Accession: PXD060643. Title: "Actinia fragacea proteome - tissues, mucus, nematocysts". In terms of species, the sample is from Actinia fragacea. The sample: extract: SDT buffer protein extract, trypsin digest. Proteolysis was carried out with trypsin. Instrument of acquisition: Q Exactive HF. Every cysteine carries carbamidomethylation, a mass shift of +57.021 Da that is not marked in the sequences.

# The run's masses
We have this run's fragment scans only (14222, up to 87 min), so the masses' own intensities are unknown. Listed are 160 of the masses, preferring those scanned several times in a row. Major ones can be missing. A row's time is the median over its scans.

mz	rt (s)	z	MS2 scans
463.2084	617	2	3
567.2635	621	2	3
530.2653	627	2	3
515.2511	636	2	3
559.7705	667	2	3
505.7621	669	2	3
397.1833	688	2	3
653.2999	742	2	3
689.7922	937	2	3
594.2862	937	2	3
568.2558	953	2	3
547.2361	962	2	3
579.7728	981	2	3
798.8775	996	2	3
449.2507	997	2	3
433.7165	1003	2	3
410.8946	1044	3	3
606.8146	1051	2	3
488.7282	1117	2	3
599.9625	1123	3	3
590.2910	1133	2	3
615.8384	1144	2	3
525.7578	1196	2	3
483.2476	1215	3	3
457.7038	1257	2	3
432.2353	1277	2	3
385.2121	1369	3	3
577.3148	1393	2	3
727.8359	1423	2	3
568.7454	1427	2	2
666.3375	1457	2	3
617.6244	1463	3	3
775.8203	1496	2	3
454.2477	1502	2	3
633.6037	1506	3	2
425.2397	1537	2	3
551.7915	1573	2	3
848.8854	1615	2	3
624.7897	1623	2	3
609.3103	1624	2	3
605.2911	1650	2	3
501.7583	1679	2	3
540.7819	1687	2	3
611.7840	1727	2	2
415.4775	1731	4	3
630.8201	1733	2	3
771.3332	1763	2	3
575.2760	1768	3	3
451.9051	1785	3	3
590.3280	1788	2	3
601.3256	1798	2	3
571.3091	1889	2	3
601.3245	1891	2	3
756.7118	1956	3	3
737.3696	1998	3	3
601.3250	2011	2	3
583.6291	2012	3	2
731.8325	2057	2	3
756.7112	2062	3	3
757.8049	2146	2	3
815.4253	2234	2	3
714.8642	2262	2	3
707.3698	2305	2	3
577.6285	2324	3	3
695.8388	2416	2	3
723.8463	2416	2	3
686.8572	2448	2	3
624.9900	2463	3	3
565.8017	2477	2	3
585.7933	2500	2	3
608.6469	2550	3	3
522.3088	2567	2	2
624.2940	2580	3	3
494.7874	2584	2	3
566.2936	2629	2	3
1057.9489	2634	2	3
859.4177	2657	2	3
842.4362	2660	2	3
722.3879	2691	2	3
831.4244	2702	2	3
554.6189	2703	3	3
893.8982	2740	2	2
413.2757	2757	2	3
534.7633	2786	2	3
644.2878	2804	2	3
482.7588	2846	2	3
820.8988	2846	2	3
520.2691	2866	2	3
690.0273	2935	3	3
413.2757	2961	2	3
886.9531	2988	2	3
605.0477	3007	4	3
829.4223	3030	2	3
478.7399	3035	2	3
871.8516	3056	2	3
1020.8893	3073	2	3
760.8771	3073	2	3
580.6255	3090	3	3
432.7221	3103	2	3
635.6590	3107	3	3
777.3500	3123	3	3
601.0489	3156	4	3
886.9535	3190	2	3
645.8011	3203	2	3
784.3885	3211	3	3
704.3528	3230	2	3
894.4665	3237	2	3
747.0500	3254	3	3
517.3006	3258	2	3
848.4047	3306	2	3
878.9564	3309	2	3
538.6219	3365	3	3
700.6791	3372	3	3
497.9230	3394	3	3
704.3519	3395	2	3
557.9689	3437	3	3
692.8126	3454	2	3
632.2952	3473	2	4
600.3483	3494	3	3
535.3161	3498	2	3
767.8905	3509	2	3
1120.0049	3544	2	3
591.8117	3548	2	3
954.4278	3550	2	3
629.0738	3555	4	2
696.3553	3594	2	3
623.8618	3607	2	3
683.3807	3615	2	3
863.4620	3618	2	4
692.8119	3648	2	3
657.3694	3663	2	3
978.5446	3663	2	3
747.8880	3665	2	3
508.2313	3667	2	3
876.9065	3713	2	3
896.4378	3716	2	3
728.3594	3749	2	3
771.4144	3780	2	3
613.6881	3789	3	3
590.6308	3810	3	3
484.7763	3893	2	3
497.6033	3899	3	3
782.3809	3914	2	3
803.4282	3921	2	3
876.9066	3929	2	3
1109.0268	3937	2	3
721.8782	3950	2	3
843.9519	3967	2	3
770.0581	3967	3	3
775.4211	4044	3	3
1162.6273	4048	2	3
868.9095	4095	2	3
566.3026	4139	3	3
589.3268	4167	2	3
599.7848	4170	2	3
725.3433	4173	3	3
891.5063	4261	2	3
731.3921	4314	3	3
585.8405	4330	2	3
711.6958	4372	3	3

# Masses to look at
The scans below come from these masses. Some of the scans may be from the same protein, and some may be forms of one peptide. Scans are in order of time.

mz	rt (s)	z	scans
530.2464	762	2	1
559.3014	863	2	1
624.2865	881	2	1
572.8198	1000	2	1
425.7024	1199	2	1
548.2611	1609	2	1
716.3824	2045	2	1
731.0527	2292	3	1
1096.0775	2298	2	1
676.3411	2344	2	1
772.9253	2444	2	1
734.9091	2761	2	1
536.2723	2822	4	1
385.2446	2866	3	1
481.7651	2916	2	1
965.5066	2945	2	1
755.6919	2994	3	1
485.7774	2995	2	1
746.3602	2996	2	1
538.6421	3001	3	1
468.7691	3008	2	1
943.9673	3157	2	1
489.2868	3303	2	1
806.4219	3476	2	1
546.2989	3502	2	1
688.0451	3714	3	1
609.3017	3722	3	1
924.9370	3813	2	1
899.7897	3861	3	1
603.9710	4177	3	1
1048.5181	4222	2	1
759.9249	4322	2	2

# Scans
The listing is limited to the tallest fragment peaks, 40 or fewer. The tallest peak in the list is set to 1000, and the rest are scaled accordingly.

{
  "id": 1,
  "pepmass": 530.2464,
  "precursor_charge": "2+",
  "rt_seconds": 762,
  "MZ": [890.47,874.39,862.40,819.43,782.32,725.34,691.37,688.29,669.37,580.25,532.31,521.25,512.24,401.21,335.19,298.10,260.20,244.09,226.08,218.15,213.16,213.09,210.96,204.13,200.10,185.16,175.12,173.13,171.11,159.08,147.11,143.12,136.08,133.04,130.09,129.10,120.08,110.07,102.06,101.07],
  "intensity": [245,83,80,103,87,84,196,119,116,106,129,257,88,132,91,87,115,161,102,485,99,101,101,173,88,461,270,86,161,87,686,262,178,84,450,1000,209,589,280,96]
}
Leading candidate: not identified

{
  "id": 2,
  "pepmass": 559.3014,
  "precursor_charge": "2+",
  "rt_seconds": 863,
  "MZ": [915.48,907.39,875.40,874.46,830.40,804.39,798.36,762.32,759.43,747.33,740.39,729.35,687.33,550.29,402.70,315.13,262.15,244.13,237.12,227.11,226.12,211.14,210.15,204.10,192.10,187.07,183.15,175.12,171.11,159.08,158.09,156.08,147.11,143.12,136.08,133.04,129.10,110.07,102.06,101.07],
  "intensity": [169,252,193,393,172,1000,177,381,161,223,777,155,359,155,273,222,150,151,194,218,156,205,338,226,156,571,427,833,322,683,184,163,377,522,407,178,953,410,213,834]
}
Leading candidate: SRDEIQTIR
Chance of being right: 0.99
Fragment matches: y1 at 175.12; y6 at 759.43; y7 at 874.46; b6 at 729.35; b7 at 830.40; y1-NH3 at 158.09; b2-NH3 at 227.11; p-H2O²⁺ at 550.29; imm(Q) at 101.07; imm(E) at 102.06

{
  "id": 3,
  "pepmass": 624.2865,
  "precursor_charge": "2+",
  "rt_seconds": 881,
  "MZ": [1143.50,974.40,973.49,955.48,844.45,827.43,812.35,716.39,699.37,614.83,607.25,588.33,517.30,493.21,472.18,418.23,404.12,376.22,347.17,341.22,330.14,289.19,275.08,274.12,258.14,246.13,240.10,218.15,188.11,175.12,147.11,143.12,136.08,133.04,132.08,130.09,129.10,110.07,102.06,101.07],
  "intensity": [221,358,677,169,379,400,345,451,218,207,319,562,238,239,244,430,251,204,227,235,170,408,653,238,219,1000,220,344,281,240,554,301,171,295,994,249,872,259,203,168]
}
Leading candidate: NCEQQAVEAAK
Chance of being right: 0.99
Fragment matches: y1 at 147.11; y2 at 218.15; y3 at 289.19; y4 at 418.23; y5 at 517.30; y6 at 588.33; y7 at 716.39; y8 at 844.45; y9 at 973.49; b2 at 275.08; b3 at 404.12; y1-H2O at 129.10; y1-NH3 at 130.09; y7-NH3 at 699.37; y8-NH3 at 827.43; y9-H2O at 955.48; imm(Q) at 101.07; imm(E) at 102.06; imm(C(cam)) at 133.04

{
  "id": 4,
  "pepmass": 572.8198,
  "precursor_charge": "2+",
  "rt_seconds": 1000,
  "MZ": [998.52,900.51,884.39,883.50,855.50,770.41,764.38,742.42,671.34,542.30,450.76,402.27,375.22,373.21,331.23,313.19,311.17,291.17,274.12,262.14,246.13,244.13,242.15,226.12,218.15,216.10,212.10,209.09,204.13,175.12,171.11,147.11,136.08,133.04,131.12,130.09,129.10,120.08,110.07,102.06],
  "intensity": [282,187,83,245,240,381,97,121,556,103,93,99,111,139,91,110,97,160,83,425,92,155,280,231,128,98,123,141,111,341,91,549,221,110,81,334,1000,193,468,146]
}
Leading candidate: RGISQEVIDK
Chance of being right: 0.99
Fragment matches: y1 at 147.11; y2 at 262.14; y3 at 375.22; b5 at 542.30; b6 at 671.34; b7 at 770.41; b8 at 883.50; b9 at 998.52; y1-H2O at 129.10; y1-NH3 at 130.09; y2-H2O at 244.13; a7 at 742.42; a8 at 855.50; imm(E) at 102.06

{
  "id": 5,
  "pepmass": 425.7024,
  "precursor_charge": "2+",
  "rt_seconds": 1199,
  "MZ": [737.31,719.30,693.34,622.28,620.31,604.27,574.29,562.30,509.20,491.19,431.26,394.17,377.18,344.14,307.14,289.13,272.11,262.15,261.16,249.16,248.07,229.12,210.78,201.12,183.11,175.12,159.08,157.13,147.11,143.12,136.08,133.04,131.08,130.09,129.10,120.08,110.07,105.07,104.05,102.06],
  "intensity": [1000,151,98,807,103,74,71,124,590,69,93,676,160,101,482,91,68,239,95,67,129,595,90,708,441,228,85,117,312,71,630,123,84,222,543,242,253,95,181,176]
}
Leading candidate: LDLDSCK
Chance of being right: 0.99
Fragment matches: y1 at 147.11; y2 at 307.14; y3 at 394.17; y4 at 509.20; y5 at 622.28; y6 at 737.31; b2 at 229.12; y1-H2O at 129.10; y1-NH3 at 130.09; y2-H2O at 289.13; y4-H2O at 491.19; y5-H2O at 604.27; y6-H2O at 719.30; a2 at 201.12; int(SC) at 248.07; int(DLD) at 344.14; imm(C(cam)) at 133.04

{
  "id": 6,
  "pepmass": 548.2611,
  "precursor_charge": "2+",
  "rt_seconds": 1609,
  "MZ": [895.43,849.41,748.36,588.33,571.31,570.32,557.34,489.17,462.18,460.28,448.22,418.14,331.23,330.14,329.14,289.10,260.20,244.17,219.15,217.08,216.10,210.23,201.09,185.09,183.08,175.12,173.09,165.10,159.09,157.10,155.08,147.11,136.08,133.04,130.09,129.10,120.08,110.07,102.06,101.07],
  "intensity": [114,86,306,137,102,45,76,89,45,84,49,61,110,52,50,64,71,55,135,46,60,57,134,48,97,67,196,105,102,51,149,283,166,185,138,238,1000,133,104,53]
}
Leading candidate: EAFCQEALK
Chance of being right: 0.99
Fragment matches: y1 at 147.11; y2 at 260.20; y3 at 331.23; y4 at 460.28; y5 at 588.33; y6 at 748.36; y7 at 895.43; y7²⁺ at 448.22; b2 at 201.09; y1-H2O at 129.10; y1-NH3 at 130.09; y5-H2O at 570.32; y5-NH3 at 571.31; b2-H2O at 183.08; b3-H2O at 330.14; a1 at 102.06; a2 at 173.09; int(CQ) at 289.10; int(QEA) at 329.14; int(CQE) at 418.14; int(CQEA) at 489.17; imm(Q) at 101.07; imm(F) at 120.08; imm(C(cam)) at 133.04

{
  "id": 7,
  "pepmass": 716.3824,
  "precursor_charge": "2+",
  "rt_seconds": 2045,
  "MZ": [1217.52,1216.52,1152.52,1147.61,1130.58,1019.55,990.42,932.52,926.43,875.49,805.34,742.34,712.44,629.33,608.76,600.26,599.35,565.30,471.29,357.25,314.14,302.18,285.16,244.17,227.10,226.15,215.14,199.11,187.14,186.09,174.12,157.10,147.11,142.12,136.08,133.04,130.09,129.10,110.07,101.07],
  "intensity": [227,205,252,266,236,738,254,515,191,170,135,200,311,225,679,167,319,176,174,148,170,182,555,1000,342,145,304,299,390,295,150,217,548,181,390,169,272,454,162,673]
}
Leading candidate: VGQQSGYIQNLPK
Chance of being right: 0.99
Fragment matches: y1 at 147.11; y2 at 244.17; y3 at 357.25; y4 at 471.29; y5 at 599.35; y6 at 712.44; y7 at 875.49; y8 at 932.52; y9 at 1019.55; y10 at 1147.61; b2 at 157.10; b3 at 285.16; y1-NH3 at 130.09; y2-H2O at 226.15; y10-NH3 at 1130.58; y10-H2O²⁺ at 565.30; y11-H2O²⁺ at 629.33; a2 at 129.10; int(GQ) at 186.09; int(GQQ) at 314.14; imm(Q) at 101.07; imm(Y) at 136.08

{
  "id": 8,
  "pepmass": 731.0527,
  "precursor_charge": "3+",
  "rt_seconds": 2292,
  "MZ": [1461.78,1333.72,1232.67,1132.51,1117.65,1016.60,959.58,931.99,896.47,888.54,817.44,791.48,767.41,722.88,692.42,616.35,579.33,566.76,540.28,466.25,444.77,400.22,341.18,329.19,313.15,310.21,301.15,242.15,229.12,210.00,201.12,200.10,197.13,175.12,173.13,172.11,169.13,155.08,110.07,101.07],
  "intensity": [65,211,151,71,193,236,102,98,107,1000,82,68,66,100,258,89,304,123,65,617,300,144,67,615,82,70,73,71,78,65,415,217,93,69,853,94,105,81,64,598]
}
Leading candidate: SLQASATAQTDTGAPVIIHPGR
Chance of being right: 0.99
Fragment matches: y1 at 175.12; y3 at 329.19; y4 at 466.25; y5 at 579.33; y6 at 692.42; y7 at 791.48; y8 at 888.54; y8²⁺ at 444.77; y9 at 959.58; y10 at 1016.60; y11 at 1117.65; y12 at 1232.67; y13 at 1333.72; y14 at 1461.78; y16²⁺ at 817.44; y18²⁺ at 896.47; b2 at 201.12; b4 at 400.22; b19²⁺ at 931.99; y14-NH3²⁺ at 722.88; b6-H2O at 540.28; a2 at 173.13; int(PG) at 155.08; int(PV-CO) at 169.13; int(QA-CO) at 172.11; int(PV) at 197.13; int(QA) at 200.10; int(LQ) at 242.15; int(TAQ) at 301.15; int(PVI) at 310.21; imm(Q) at 101.07; imm(H) at 110.07

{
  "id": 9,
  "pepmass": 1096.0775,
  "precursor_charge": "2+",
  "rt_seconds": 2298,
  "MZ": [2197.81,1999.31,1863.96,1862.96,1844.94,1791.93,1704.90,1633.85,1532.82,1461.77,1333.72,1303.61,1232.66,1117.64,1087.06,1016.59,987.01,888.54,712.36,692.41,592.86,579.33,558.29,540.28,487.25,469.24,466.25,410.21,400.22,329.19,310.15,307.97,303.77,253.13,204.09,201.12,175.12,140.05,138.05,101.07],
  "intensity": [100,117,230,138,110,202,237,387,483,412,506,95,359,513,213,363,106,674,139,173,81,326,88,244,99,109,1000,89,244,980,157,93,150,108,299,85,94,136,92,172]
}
Same neutral mass as scan 8, at another charge and at about the same time. Recurring here: that scan's y5, y6, y8, y10, y11, y12, y13 and y14.
Leading candidate: SLQASATAQTDTGAPVIIHPGR
Chance of being right: 0.99
Fragment matches: y1 at 175.12; y3 at 329.19; y4 at 466.25; y5 at 579.33; y6 at 692.41; y8 at 888.54; y10 at 1016.59; y11 at 1117.64; y12 at 1232.66; y13 at 1333.72; y14 at 1461.77; y15 at 1532.82; y16 at 1633.85; y17 at 1704.90; y18 at 1791.93; b2 at 201.12; b4 at 400.22; b5 at 487.25; b6 at 558.29; b14 at 1303.61; b19 at 1862.96; y20-H2O²⁺ at 987.01; b5-H2O at 469.24; b6-H2O at 540.28; b8-H2O at 712.36; b19-H2O at 1844.94; p-H2O²⁺ at 1087.06; imm(Q) at 101.07; b19 M+1 at 1863.96

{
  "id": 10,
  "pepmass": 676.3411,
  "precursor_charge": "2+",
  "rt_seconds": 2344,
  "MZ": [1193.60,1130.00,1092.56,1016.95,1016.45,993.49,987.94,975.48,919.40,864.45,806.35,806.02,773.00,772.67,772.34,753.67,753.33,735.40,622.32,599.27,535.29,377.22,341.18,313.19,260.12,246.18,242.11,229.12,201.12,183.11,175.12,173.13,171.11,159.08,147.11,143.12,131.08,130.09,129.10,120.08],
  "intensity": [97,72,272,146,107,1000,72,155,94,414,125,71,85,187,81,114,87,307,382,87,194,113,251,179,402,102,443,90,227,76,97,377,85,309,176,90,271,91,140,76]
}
Leading candidate: SATVEELSGTMVK
Chance of being right: 0.99
Fragment matches: y1 at 147.11; y2 at 246.18; y3 at 377.22; y5 at 535.29; y6 at 622.32; y7 at 735.40; y8 at 864.45; y9 at 993.49; y10 at 1092.56; y11 at 1193.60; b2 at 159.08; b3 at 260.12; y1-H2O at 129.10; y1-NH3 at 130.09; b3-H2O at 242.11; b4-H2O at 341.18; b6-H2O at 599.27; a2 at 131.08; int(TV-CO) at 173.13; int(TV-H2O) at 183.11; int(TV) at 201.12; int(VE) at 229.12

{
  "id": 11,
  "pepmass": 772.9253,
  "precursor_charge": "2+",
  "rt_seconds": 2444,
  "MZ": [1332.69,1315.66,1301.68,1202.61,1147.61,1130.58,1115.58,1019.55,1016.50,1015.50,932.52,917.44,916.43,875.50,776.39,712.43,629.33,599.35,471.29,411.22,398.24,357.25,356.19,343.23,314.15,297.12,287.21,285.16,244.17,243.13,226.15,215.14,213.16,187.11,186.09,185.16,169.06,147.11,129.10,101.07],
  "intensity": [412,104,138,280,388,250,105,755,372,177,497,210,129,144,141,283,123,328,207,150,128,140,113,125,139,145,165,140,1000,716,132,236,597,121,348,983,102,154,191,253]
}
Against scan 7, this peptide measures about 113.09 Da heavier. The peaks in common include scan 7's y3, y4, y5, y6, y7, y8, y9 and y10. Moved by the same mass: scan 7's b3 to 398.24 (b4 here).
Leading candidate: LVGQQSGYIQNLPK
Chance of being right: 0.99
Fragment matches: y1 at 147.11; y2 at 244.17; y3 at 357.25; y4 at 471.29; y5 at 599.35; y6 at 712.43; y7 at 875.50; y8 at 932.52; y9 at 1019.55; y10 at 1147.61; y12 at 1332.69; b2 at 213.16; b4 at 398.24; b12 at 1301.68; y1-H2O at 129.10; y2-H2O at 226.15; y10-NH3 at 1130.58; y11-H2O²⁺ at 629.33; y12-NH3 at 1315.66; a2 at 185.16; int(GQ) at 186.09; int(VGQ) at 285.16; int(GQQ) at 314.15; int(IQN) at 356.19; imm(Q) at 101.07

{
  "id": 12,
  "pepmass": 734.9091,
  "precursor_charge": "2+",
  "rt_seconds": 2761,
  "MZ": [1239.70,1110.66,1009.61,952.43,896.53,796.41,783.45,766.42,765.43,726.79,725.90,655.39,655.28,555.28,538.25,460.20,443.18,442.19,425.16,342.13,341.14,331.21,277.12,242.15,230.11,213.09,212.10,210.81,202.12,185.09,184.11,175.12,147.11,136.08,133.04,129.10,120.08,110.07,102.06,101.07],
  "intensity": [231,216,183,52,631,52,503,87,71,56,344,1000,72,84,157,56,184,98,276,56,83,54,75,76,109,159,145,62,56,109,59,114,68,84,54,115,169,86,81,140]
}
Leading candidate: QTETLLQPNIGVR
Chance of being right: 0.99
Fragment matches: y1 at 175.12; y3 at 331.21; y6 at 655.39; y7 at 783.45; y8 at 896.53; y9 at 1009.61; y10 at 1110.66; y11 at 1239.70; b2 at 230.11; b4 at 460.20; y7-NH3 at 766.42; b2-H2O at 212.10; b2-NH3 at 213.09; b3-H2O at 341.14; b3-NH3 at 342.13; b4-H2O at 442.19; b4-NH3 at 443.18; b5-H2O at 555.28; b7-H2O at 796.41; a1 at 101.07; a2 at 202.12; p-H2O²⁺ at 725.90; int(LQ) at 242.15; imm(E) at 102.06

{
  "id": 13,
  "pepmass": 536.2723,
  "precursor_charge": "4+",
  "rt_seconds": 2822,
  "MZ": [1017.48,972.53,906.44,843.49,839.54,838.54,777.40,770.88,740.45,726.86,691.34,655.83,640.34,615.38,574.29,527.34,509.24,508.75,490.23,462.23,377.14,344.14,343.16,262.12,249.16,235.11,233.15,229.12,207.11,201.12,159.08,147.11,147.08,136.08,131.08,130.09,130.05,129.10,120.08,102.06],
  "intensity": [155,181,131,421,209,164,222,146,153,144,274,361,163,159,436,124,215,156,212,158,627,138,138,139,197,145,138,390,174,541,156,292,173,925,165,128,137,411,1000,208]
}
Leading candidate: FNDLISAAYIQEHHDQLK
Chance of being right: 0.99
Fragment matches: y1 at 147.11; y5 at 640.34; y6 at 777.40; y7 at 906.44; y9²⁺ at 574.29; y10²⁺ at 655.83; y11²⁺ at 691.34; y12²⁺ at 726.86; b2 at 262.12; b3 at 377.14; b4 at 490.23; y1-H2O at 129.10; y1-NH3 at 130.09; y8-NH3 at 1017.48; y8-H2O²⁺ at 508.75; y8-NH3²⁺ at 509.24; a4 at 462.23; int(SA-CO) at 131.08; int(SA) at 159.08; int(IS) at 201.12; int(AY-CO) at 207.11; int(DL) at 229.12; int(AY) at 235.11; int(NDL) at 343.16; imm(E) at 102.06; imm(F) at 120.08; imm(Y) at 136.08

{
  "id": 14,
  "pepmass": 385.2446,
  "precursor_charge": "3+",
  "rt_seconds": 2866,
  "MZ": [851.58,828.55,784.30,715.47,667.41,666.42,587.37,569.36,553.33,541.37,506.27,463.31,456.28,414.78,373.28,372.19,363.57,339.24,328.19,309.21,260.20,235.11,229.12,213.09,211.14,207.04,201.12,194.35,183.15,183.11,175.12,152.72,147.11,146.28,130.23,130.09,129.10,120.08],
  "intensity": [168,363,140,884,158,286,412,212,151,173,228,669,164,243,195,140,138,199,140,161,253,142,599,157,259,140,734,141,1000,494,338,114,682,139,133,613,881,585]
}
Leading candidate: IDPLKVDLIK
Chance of being right: 0.99
Fragment matches: y1 at 147.11; y2 at 260.20; y3 at 373.28; y5 at 587.37; y6 at 715.47; y7 at 828.55; y7²⁺ at 414.78; y8²⁺ at 463.31; y8³⁺ at 309.21; b2 at 229.12; b6 at 666.42; y1-H2O at 129.10; y1-NH3 at 130.09; y5-H2O at 569.36; a2 at 201.12; int(PL-CO) at 183.15; int(PL) at 211.14; int(DP) at 213.09; int(VDL) at 328.19; int(PLK) at 339.24; int(LKVD) at 456.28; int(PLKVD) at 553.33

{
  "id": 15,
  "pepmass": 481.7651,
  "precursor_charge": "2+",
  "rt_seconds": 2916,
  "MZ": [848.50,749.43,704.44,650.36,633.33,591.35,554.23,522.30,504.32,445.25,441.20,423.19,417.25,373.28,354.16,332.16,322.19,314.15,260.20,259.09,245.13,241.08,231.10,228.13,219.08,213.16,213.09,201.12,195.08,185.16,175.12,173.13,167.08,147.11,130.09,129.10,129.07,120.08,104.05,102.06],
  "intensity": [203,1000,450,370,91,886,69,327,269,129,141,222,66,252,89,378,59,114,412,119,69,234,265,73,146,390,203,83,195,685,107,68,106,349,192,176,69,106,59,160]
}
Leading candidate: EELSMLLK
Chance of being right: 0.99
Fragment matches: y1 at 147.11; y2 at 260.20; y3 at 373.28; y4 at 504.32; y5 at 591.35; y6 at 704.44; b2 at 259.09; y1-H2O at 129.10; y1-NH3 at 130.09; b2-H2O at 241.08; b3-H2O at 354.16; b4-H2O at 441.20; a1 at 102.06; a2 at 231.10; int(LS-CO) at 173.13; int(LS) at 201.12; int(SM) at 219.08; int(ML) at 245.13; int(LSM-H2O) at 314.15; int(LSM) at 332.16; int(LSML) at 445.25; imm(M) at 104.05
Likely co-fragmented peptide: IVVQSLFR/2 at m/z 481.30, with y1 at 175.12; b2 at 213.16; y2 at 322.19; y4 at 522.30; y5 at 650.36; y6 at 749.43; y7 at 848.50

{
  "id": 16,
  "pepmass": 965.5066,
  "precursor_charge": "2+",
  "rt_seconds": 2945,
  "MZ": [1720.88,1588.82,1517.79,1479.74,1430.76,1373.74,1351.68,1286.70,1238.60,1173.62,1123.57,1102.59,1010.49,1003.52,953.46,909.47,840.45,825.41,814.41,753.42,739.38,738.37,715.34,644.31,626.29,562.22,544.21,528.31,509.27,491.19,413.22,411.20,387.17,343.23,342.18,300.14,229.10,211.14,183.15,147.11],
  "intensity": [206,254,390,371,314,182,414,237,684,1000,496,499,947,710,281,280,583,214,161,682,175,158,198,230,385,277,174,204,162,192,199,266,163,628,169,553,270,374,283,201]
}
Leading candidate: IPMASGSIAVYSPQGQPVK
Chance of being right: 0.75
Fragment matches: y1 at 147.11; y3 at 343.23; y5 at 528.31; y7 at 753.42; y8 at 840.45; y9 at 1003.52; y10 at 1102.59; y11 at 1173.62; y12 at 1286.70; y13 at 1373.74; y14 at 1430.76; y15 at 1517.79; y16 at 1588.82; b2 at 211.14; b3 at 342.18; b4 at 413.22; b7 at 644.31; b7-H2O at 626.29; b8-H2O at 739.38; a2 at 183.15; int(PM) at 229.10; int(PMA) at 300.14; int(PMAS) at 387.17; int(PQGQ) at 411.20

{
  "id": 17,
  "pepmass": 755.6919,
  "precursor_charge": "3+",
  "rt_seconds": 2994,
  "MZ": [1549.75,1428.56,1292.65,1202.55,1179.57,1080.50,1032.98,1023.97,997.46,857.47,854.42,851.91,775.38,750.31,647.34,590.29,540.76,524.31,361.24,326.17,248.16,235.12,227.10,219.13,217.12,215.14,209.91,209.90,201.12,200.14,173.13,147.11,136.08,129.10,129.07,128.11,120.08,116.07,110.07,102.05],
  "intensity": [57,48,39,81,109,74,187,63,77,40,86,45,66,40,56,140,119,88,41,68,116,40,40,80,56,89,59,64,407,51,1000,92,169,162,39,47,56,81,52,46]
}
Leading candidate: SIAGGTDNPHIDDDYGIYITK
Chance of being right: 0.90
Fragment matches: y1 at 147.11; y2 at 248.16; y3 at 361.24; y4 at 524.31; y7 at 857.47; y10 at 1202.55; y13 at 1549.75; y13²⁺ at 775.38; y18²⁺ at 997.46; y19²⁺ at 1032.98; b2 at 201.12; y1-H2O at 129.10; y2-NH3²⁺ at 116.07; y19-H2O²⁺ at 1023.97; y20-H2O²⁺ at 1080.50; a2 at 173.13; int(AG) at 129.07; int(IT) at 215.14; int(PH) at 235.12; imm(H) at 110.07; imm(Y) at 136.08

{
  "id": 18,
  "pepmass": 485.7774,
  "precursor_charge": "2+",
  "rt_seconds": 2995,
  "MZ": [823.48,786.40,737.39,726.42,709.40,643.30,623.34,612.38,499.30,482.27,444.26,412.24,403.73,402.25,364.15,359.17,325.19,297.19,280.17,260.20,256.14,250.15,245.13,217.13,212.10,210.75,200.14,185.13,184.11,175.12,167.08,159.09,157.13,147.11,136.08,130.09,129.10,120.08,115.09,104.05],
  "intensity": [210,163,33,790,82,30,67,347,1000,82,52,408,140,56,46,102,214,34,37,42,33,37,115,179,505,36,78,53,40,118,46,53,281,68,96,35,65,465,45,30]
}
Leading candidate: FPNLPNLR
Chance of being right: 0.99
Fragment matches: y1 at 175.12; y3 at 402.25; y4 at 499.30; y4²⁺ at 250.15; y5 at 612.38; y6 at 726.42; y7 at 823.48; y7²⁺ at 412.24; b2 at 245.13; b3 at 359.17; y4-NH3 at 482.27; y6-NH3 at 709.40; y7-NH3²⁺ at 403.73; a2 at 217.13; int(PN-CO) at 184.11; int(PN) at 212.10; int(PNL) at 325.19; imm(F) at 120.08

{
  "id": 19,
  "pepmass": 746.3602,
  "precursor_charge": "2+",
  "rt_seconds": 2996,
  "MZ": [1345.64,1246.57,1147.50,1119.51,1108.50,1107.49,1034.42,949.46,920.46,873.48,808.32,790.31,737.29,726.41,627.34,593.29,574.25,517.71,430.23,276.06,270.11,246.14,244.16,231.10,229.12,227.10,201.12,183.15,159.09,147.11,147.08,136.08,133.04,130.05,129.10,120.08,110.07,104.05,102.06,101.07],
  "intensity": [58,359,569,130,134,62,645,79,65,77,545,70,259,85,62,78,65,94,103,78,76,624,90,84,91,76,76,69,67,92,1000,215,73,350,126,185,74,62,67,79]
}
Leading candidate: SYFSHDAPEIVVQ
Chance of being right: 0.99
Fragment matches: y1 at 147.08; y2 at 246.14; b6 at 737.29; b7 at 808.32; b9 at 1034.42; b9²⁺ at 517.71; b10 at 1147.50; b10²⁺ at 574.25; b11 at 1246.57; b12 at 1345.64; y1-NH3 at 130.05; y2-NH3 at 229.12; b7-H2O at 790.31; a10 at 1119.51; int(PE) at 227.10; imm(Q) at 101.07; imm(E) at 102.06; imm(H) at 110.07; imm(F) at 120.08; imm(Y) at 136.08

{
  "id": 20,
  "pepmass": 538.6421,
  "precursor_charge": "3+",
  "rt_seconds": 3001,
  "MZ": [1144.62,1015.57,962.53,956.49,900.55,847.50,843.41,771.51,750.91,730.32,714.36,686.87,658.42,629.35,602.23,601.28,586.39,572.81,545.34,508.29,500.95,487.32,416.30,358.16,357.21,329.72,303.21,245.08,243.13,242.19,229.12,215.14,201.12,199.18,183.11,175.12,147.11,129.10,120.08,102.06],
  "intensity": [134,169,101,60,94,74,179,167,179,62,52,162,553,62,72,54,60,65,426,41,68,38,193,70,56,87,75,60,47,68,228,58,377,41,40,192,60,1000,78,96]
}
Leading candidate: IQKSAGEEIIGVLEK
Chance of being right: 0.90
Fragment matches: y1 at 147.11; y5 at 545.34; y6 at 658.42; y6²⁺ at 329.72; y7 at 771.51; y8 at 900.55; y14²⁺ at 750.91; y14³⁺ at 500.95; b7 at 714.36; b8 at 843.41; b9 at 956.49; y1-H2O at 129.10; imm(E) at 102.06

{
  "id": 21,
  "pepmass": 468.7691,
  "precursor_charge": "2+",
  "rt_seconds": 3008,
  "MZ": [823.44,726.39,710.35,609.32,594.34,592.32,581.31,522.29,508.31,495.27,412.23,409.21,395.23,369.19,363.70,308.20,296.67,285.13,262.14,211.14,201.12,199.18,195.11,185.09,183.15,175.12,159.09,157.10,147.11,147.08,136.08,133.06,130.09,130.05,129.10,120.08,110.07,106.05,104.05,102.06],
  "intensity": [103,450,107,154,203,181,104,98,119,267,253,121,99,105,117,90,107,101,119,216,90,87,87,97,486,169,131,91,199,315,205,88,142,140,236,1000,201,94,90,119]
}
Leading candidate: LPPIFHVN
Chance of being right: 0.95
Fragment matches: y1 at 133.06; y3 at 369.19; y6 at 726.39; y6²⁺ at 363.70; y7 at 823.44; y7²⁺ at 412.23; b2 at 211.14; b3 at 308.20; a2 at 183.15; int(PP) at 195.11; int(FH) at 285.13; int(PIFH) at 495.27; int(PPIFH) at 592.32; int(PIFHV) at 594.34; imm(H) at 110.07; imm(F) at 120.08

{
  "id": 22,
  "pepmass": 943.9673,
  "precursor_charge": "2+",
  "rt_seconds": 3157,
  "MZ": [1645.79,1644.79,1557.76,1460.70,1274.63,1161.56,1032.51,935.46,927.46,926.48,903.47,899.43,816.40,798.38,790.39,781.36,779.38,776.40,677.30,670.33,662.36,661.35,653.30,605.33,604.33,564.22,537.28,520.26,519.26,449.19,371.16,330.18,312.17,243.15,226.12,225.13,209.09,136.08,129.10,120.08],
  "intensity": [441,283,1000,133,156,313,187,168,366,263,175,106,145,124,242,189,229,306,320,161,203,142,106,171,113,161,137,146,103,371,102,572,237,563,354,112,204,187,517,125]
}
Leading candidate: NKSPGEIEELILDNCR
Chance of being right: 0.99
Fragment matches: y3 at 449.19; y4 at 564.22; y5 at 677.30; y6 at 790.39; y7 at 903.47; y8 at 1032.51; y9 at 1161.56; y10 at 1274.63; y12 at 1460.70; y13 at 1557.76; y13²⁺ at 779.38; y14 at 1644.79; b2 at 243.15; b3 at 330.18; b12²⁺ at 662.36; b2-H2O at 225.13; b2-NH3 at 226.12; b3-H2O at 312.17; p-NH3²⁺ at 935.46; int(SPGE) at 371.16; y14 M+1 at 1645.79

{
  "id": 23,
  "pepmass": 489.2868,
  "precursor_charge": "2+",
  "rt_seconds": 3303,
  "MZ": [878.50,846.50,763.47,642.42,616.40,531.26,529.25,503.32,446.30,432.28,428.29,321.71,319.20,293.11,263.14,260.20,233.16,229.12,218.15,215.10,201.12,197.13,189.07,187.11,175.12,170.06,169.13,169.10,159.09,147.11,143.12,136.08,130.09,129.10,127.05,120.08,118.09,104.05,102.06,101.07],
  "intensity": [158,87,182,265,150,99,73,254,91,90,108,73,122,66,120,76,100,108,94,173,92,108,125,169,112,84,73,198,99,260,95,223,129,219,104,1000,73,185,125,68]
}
Leading candidate: VDFLALTAK
Chance of being right: 0.99
Fragment matches: y1 at 147.11; y2 at 218.15; y3 at 319.20; y4 at 432.28; y5 at 503.32; y6 at 616.40; y7 at 763.47; y8 at 878.50; b2 at 215.10; y1-H2O at 129.10; y1-NH3 at 130.09; y2-NH3 at 201.12; a2 at 187.11; imm(F) at 120.08

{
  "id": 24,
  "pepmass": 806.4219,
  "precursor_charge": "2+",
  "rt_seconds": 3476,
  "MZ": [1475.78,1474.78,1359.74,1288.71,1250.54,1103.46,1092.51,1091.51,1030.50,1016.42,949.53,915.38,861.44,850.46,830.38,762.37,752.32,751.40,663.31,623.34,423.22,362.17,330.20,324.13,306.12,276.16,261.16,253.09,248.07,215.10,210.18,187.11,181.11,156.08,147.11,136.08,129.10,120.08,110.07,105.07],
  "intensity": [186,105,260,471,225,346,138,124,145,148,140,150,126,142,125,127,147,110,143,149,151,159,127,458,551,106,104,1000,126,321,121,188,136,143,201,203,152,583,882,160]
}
Leading candidate: HDAPEIVVQSLFEK
Chance of being right: 0.99
Fragment matches: y1 at 147.11; y2 at 276.16; y3 at 423.22; y5 at 623.34; y6 at 751.40; y7 at 850.46; y8 at 949.53; y11 at 1288.71; y12 at 1359.74; y13 at 1474.78; b2 at 253.09; b3 at 324.13; b6 at 663.31; b7 at 762.37; b8 at 861.44; y1-H2O at 129.10; b3-H2O at 306.12; imm(H) at 110.07; imm(F) at 120.08; y13 M+1 at 1475.78

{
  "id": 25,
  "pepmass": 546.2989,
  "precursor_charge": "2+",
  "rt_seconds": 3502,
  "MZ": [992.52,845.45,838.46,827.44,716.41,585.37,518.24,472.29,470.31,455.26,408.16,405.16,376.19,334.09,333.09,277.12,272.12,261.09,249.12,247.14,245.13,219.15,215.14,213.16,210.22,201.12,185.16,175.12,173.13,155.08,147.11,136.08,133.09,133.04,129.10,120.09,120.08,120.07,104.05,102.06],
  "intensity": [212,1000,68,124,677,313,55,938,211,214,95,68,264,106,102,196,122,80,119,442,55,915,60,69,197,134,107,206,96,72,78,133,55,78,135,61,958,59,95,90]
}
Leading candidate: VFEMIPSLR
Chance of being right: 0.99
Fragment matches: y1 at 175.12; y4 at 472.29; y5 at 585.37; y6 at 716.41; y7 at 845.45; y8 at 992.52; b2 at 247.14; b3 at 376.19; y4-NH3 at 455.26; y7-H2O at 827.44; a2 at 219.15; int(SL-CO) at 173.13; int(SL) at 201.12; int(MI) at 245.13; int(FE-CO) at 249.12; int(EM) at 261.09; int(FE) at 277.12; int(FEM) at 408.16; imm(E) at 102.06; imm(M) at 104.05; imm(F) at 120.08

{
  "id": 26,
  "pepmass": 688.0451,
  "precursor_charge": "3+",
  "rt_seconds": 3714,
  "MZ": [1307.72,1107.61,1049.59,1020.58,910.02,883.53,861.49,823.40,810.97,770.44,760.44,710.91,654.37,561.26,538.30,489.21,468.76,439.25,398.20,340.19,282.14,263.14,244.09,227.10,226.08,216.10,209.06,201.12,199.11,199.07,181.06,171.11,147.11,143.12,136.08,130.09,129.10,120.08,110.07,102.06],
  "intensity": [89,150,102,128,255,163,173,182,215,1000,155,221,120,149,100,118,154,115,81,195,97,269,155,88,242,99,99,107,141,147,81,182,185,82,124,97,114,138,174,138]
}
Leading candidate: ENPTTVLSLSHIPELNAVK
Chance of being right: 0.99
Fragment matches: y1 at 147.11; y7 at 770.44; y8 at 883.53; y9 at 1020.58; y10 at 1107.61; y12 at 1307.72; y12²⁺ at 654.37; y13²⁺ at 710.91; y14²⁺ at 760.44; y15²⁺ at 810.97; y16²⁺ at 861.49; y17²⁺ at 910.02; b2 at 244.09; y1-H2O at 129.10; y1-NH3 at 130.09; b2-H2O at 226.08; a1 at 102.06; a2 at 216.10; int(AV-CO) at 143.12; int(AV) at 171.11; int(PT) at 199.11; int(TV) at 201.12; int(PE) at 227.10; int(IPE) at 340.19; imm(H) at 110.07

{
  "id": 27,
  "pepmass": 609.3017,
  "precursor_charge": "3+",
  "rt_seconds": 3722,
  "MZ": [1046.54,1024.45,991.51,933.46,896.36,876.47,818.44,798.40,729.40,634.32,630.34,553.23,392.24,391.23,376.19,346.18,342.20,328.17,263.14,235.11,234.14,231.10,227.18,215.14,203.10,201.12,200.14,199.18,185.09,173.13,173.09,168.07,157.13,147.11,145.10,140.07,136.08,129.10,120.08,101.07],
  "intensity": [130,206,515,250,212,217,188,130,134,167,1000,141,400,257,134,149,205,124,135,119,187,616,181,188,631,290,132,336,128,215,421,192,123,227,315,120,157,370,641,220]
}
Leading candidate: TELMTLLKDDLGM(ox)DSK
Chance of being right: 0.90
Fragment matches: y1 at 147.11; y2 at 234.14; y5 at 553.23; y8 at 896.36; y9 at 1024.45; y14²⁺ at 798.40; b2 at 231.10; y1-H2O at 129.10; a2 at 203.10; int(LMT-H2O) at 328.17; int(LMT) at 346.18
Likely co-fragmented peptide: TALDAITEWAK/2 at m/z 609.82, with b2 at 173.09; y5 at 634.32; y7 at 818.44; y8 at 933.46; y9 at 1046.54

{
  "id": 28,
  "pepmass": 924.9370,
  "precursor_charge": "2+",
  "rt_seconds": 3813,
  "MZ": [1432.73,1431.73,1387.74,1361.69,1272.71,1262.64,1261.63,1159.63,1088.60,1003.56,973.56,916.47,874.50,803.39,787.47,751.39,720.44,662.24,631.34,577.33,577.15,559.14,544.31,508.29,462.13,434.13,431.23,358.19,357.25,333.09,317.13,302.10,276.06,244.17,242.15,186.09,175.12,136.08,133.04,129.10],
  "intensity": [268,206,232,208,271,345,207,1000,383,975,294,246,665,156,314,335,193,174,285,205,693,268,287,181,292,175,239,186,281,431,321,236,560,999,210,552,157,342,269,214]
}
Leading candidate: CDGEDLADVSPIGYIPK
Chance of being right: 0.99
Fragment matches: y2 at 244.17; y3 at 357.25; y5 at 577.33; y7 at 787.47; y8 at 874.50; y9 at 973.56; y10 at 1088.60; y11 at 1159.63; y12 at 1272.71; y13 at 1387.74; b2 at 276.06; b3 at 333.09; b4 at 462.13; b5 at 577.15; y1-H2O at 129.10; b5-H2O at 559.14; a1 at 133.04; a4 at 434.13; int(DGE) at 302.10; int(PIGY) at 431.23; int(PIGYI) at 544.31; imm(Y) at 136.08

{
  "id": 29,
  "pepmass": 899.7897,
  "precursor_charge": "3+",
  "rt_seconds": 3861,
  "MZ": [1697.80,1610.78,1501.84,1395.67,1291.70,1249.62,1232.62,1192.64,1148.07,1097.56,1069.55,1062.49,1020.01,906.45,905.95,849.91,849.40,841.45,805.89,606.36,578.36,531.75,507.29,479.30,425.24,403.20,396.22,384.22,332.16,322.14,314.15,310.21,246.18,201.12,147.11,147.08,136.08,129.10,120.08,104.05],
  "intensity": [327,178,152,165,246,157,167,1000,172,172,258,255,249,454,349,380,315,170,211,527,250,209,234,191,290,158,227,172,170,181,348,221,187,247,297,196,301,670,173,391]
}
Leading candidate: ISMATGVNIISGTGYYLDHTQSAAVK
Chance of being right: 0.99
Fragment matches: y1 at 147.11; y2 at 246.18; y8 at 841.45; y10 at 1069.55; y11 at 1232.62; y12 at 1395.67; y15 at 1610.78; y15²⁺ at 805.89; y16 at 1697.80; y16²⁺ at 849.40; y17²⁺ at 905.95; y21²⁺ at 1097.56; y22²⁺ at 1148.07; b2 at 201.12; b3 at 332.16; b4 at 403.20; y1-H2O at 129.10; b3-H2O at 314.15; int(TGY) at 322.14; int(GVNI) at 384.22; imm(M) at 104.05; imm(Y) at 136.08; y16²⁺ M+1 at 849.91; y17²⁺ M+1 at 906.45

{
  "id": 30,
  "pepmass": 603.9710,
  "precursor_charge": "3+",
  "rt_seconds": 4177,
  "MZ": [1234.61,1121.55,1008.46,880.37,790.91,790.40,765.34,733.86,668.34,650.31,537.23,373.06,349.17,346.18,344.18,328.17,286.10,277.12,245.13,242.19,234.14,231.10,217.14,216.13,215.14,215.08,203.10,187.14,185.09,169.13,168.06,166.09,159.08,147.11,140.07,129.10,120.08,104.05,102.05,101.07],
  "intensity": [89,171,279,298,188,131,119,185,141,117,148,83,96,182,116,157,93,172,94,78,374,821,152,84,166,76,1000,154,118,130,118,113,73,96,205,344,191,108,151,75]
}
Relative to scan 27, the neutral mass is about 15.99 Da lighter. Recurring here: scan 27's b2, y1 and y2. Moved by the same mass, divided by the ion's charge: that scan's y5 to 537.23, y8 to 880.37, y9 to 1008.46, y14²⁺ to 790.40.
Leading candidate: TELMTLLKDDLGMDSK
Chance of being right: 0.99
Fragment matches: y1 at 147.11; y2 at 234.14; y3 at 349.17; y5 at 537.23; y6 at 650.31; y7 at 765.34; y8 at 880.37; y9 at 1008.46; y10 at 1121.55; y12²⁺ at 668.34; y13²⁺ at 733.86; y14²⁺ at 790.40; b2 at 231.10; b3 at 344.18; y1-H2O at 129.10; y2-H2O at 216.13; y3-H2O²⁺ at 166.09; a2 at 203.10; int(TL-CO) at 187.14; int(TL) at 215.14; int(LM-CO) at 217.14; int(LK) at 242.19; int(LM) at 245.13; int(LMT-H2O) at 328.17; int(LMT) at 346.18; imm(E) at 102.05; imm(M) at 104.05; y14²⁺ M+1 at 790.91

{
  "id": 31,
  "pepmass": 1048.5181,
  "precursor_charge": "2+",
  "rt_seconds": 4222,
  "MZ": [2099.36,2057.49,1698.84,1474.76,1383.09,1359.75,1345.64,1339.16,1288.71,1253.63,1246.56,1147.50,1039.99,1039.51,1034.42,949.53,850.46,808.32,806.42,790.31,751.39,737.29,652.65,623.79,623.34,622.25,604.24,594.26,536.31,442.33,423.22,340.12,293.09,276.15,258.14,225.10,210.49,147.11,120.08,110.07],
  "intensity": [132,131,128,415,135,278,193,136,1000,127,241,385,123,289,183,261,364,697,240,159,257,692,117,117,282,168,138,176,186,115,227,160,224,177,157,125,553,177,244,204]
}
Against scan 24, the neutral mass is about 484.19 Da heavier. Recurring here: scan 24's y3, y5, y6, y7, y8, y11, y12 and y13. Shifted by that mass: scan 24's b2 to 737.29 (b6 here), b3 to 808.32 (b7 here), b6 to 1147.50 (b10 here), b7 to 1246.56 (b11 here), b8 to 1345.64 (b12 here).
Leading candidate: SYFSHDAPEIVVQSLFEK
Chance of being right: 0.99
Fragment matches: y1 at 147.11; y2 at 276.15; y3 at 423.22; y4 at 536.31; y5 at 623.34; y6 at 751.39; y7 at 850.46; y8 at 949.53; y11 at 1288.71; y12 at 1359.75; y13 at 1474.76; y14²⁺ at 806.42; b5 at 622.25; b6 at 737.29; b7 at 808.32; b9 at 1034.42; b10 at 1147.50; b11 at 1246.56; b11²⁺ at 623.79; b12 at 1345.64; y2-H2O at 258.14; b7-H2O at 790.31; a5 at 594.26; p-H2O²⁺ at 1039.51; int(SH) at 225.10; int(SHD) at 340.12; imm(H) at 110.07; imm(F) at 120.08

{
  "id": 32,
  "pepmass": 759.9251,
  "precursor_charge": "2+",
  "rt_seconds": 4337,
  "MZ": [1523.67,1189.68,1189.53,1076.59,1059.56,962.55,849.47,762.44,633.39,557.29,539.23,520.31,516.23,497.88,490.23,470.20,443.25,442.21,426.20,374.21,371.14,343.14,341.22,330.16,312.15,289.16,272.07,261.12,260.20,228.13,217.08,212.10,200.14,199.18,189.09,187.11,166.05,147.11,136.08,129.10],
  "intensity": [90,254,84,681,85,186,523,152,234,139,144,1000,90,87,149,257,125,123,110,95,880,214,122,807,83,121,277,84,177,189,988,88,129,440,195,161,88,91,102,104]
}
Leading candidate: SEIINLSELPYLK
Chance of being right: 0.99
Fragment matches: y1 at 147.11; y2 at 260.20; y4 at 520.31; y5 at 633.39; y6 at 762.44; y7 at 849.47; y8 at 962.55; y9 at 1076.59; y10 at 1189.68; b2 at 217.08; b3 at 330.16; b4 at 443.25; b5 at 557.29; y1-H2O at 129.10; y9-NH3 at 1059.56; b3-H2O at 312.15; a2 at 189.09; int(IN-CO) at 200.14; int(IN) at 228.13; int(PY) at 261.12; int(IIN) at 341.22; int(LPY) at 374.21; imm(Y) at 136.08

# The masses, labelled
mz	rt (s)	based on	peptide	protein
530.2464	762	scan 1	no label	-
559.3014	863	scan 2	SRDEIQTIR	Pyruvate dehydrogenase E1 component subunit alpha (A0A6P8HRK4)
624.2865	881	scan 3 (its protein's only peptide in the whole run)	NCEQQAVEAAK	Sarcolemmal membrane-associated protein-like (A0A6P8J0T3) (rests on one peptide)
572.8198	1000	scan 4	RGISQEVIDK	Phosphotriesterase-related protein-like (A0A6P8H7Q8)
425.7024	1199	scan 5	LDLDSCK	Endophilin-B1-like isoform X2 (A0A6P8IXB0)
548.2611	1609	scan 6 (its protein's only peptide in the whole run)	EAFCQEALK	ADP-ribosyl cyclase/cyclic ADP-ribose hydrolase-like (A0A6P8HQ28) (rests on one peptide)
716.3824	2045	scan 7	VGQQSGYIQNLPK	Nucleosome assembly protein 1-like 1 (A0A6P8J4J7)
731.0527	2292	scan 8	SLQASATAQTDTGAPVIIHPGR	Phosphotriesterase-related protein-like (A0A6P8H7Q8)
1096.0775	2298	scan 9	SLQASATAQTDTGAPVIIHPGR	Phosphotriesterase-related protein-like (A0A6P8H7Q8)
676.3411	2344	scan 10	SATVEELSGTMVK	Phosphotriesterase-related protein-like (A0A6P8H7Q8)
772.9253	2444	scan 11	LVGQQSGYIQNLPK	Nucleosome assembly protein 1-like 1 (A0A6P8J4J7)
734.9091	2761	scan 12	QTETLLQPNIGVR	Endophilin-B1-like isoform X2 (A0A6P8IXB0)
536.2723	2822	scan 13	FNDLISAAYIQEHHDQLK	Endothelin-converting enzyme 1-like (A0A6P8I6D8)
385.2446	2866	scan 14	IDPLKVDLIK	Uncharacterized protein LOC116298457 isoform X1 (A0A6P8ICP8)
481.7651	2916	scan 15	EELSMLLK	Calcium-binding protein LPS1-alpha-like (A0A6P8IDD9)
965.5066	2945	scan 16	IPMASGSIAVYSPQGQPVK (uncertain)	-
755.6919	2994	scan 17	SIAGGTDNPHIDDDYGIYITK	Disks large homolog 1-like isoform X1 (A0A6P8HAY6)
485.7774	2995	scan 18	FPNLPNLR	Acidic leucine-rich nuclear phosphoprotein 32 family member B-like (A0A6P8HDY6)
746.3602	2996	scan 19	SYFSHDAPEIVVQ	Calcium-binding protein LPS1-alpha-like (A0A6P8IDD9)
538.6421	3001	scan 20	IQKSAGEEIIGVLEK	guanylate cyclase (A0A6P8ITT8)
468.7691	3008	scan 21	LPPIFHVN	phosphoenolpyruvate carboxykinase (GTP) (A0A6P8IMW7)
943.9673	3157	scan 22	NKSPGEIEELILDNCR	Acidic leucine-rich nuclear phosphoprotein 32 family member B-like (A0A6P8HDY6)
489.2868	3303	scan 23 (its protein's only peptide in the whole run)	VDFLALTAK	Uncharacterized protein LOC116302789 (A0A6P8INS1) (rests on one peptide)
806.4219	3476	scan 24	HDAPEIVVQSLFEK	Calcium-binding protein LPS1-alpha-like (A0A6P8IDD9)
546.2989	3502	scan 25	VFEMIPSLR	Acidic leucine-rich nuclear phosphoprotein 32 family member B-like (A0A6P8HDY6)
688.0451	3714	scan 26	ENPTTVLSLSHIPELNAVK	Xanthine dehydrogenase/oxidase-like isoform X1 (A0A6P8IZV5)
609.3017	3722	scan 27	TELMTLLKDDLGM(ox)DSK	Calcium-binding protein LPS1-alpha-like (A0A6P8IDD9)
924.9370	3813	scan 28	CDGEDLADVSPIGYIPK	phosphoenolpyruvate carboxykinase (GTP) (A0A6P8IMW7)
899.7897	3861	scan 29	ISMATGVNIISGTGYYLDHTQSAAVK	Phosphotriesterase-related protein-like (A0A6P8H7Q8)
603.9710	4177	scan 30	TELMTLLKDDLGMDSK	Calcium-binding protein LPS1-alpha-like (A0A6P8IDD9)
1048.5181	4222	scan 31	SYFSHDAPEIVVQSLFEK	Calcium-binding protein LPS1-alpha-like (A0A6P8IDD9)
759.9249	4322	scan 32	SEIINLSELPYLK	Endothelin-converting enzyme 1-like (A0A6P8I6D8)

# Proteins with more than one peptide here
- Scans 4, 8, 9, 10 and 29: 4 peptides of Phosphotriesterase-related protein-like (LOC116288814, A0A6P8H7Q8, Actinia tenebrosa). These scans cover residues 114-152, 184-205 and 328-337 of its 350 residues.
- Scans 5 and 12: 2 peptides of Endophilin-B1-like isoform X2 (LOC116304926, A0A6P8IXB0, Actinia tenebrosa). These scans cover residues 74-86 and 182-188 of its 359 residues.
- Scans 7 and 11: 2 peptides of Nucleosome assembly protein 1-like 1 (LOC116308635, A0A6P8J4J7, Actinia tenebrosa). These scans cover residues 46-59 of its 414 residues.
- Scans 13 and 32: 2 peptides of Endothelin-converting enzyme 1-like (LOC116299037, A0A6P8I6D8, Actinia tenebrosa). These scans cover residues 327-339 and 405-422 of its 747 residues.
- Scans 15, 19, 24, 27, 30 and 31: 5 peptides of Calcium-binding protein LPS1-alpha-like (LOC116299632, A0A6P8IDD9, Actinia tenebrosa). These scans cover residues 6-23, 35-42 and 178-193 of its 453 residues.
- Scans 18, 22 and 25: 3 peptides of Acidic leucine-rich nuclear phosphoprotein 32 family member B-like (LOC116288169, A0A6P8HDY6, Actinia tenebrosa). These scans cover residues 11-26, 56-63 and 130-138 of its 299 residues.
- Scans 21 and 28: 2 peptides of phosphoenolpyruvate carboxykinase (GTP) (LOC116303070, A0A6P8IMW7, Actinia tenebrosa). These scans cover residues 529-536 and 565-581 of its 644 residues.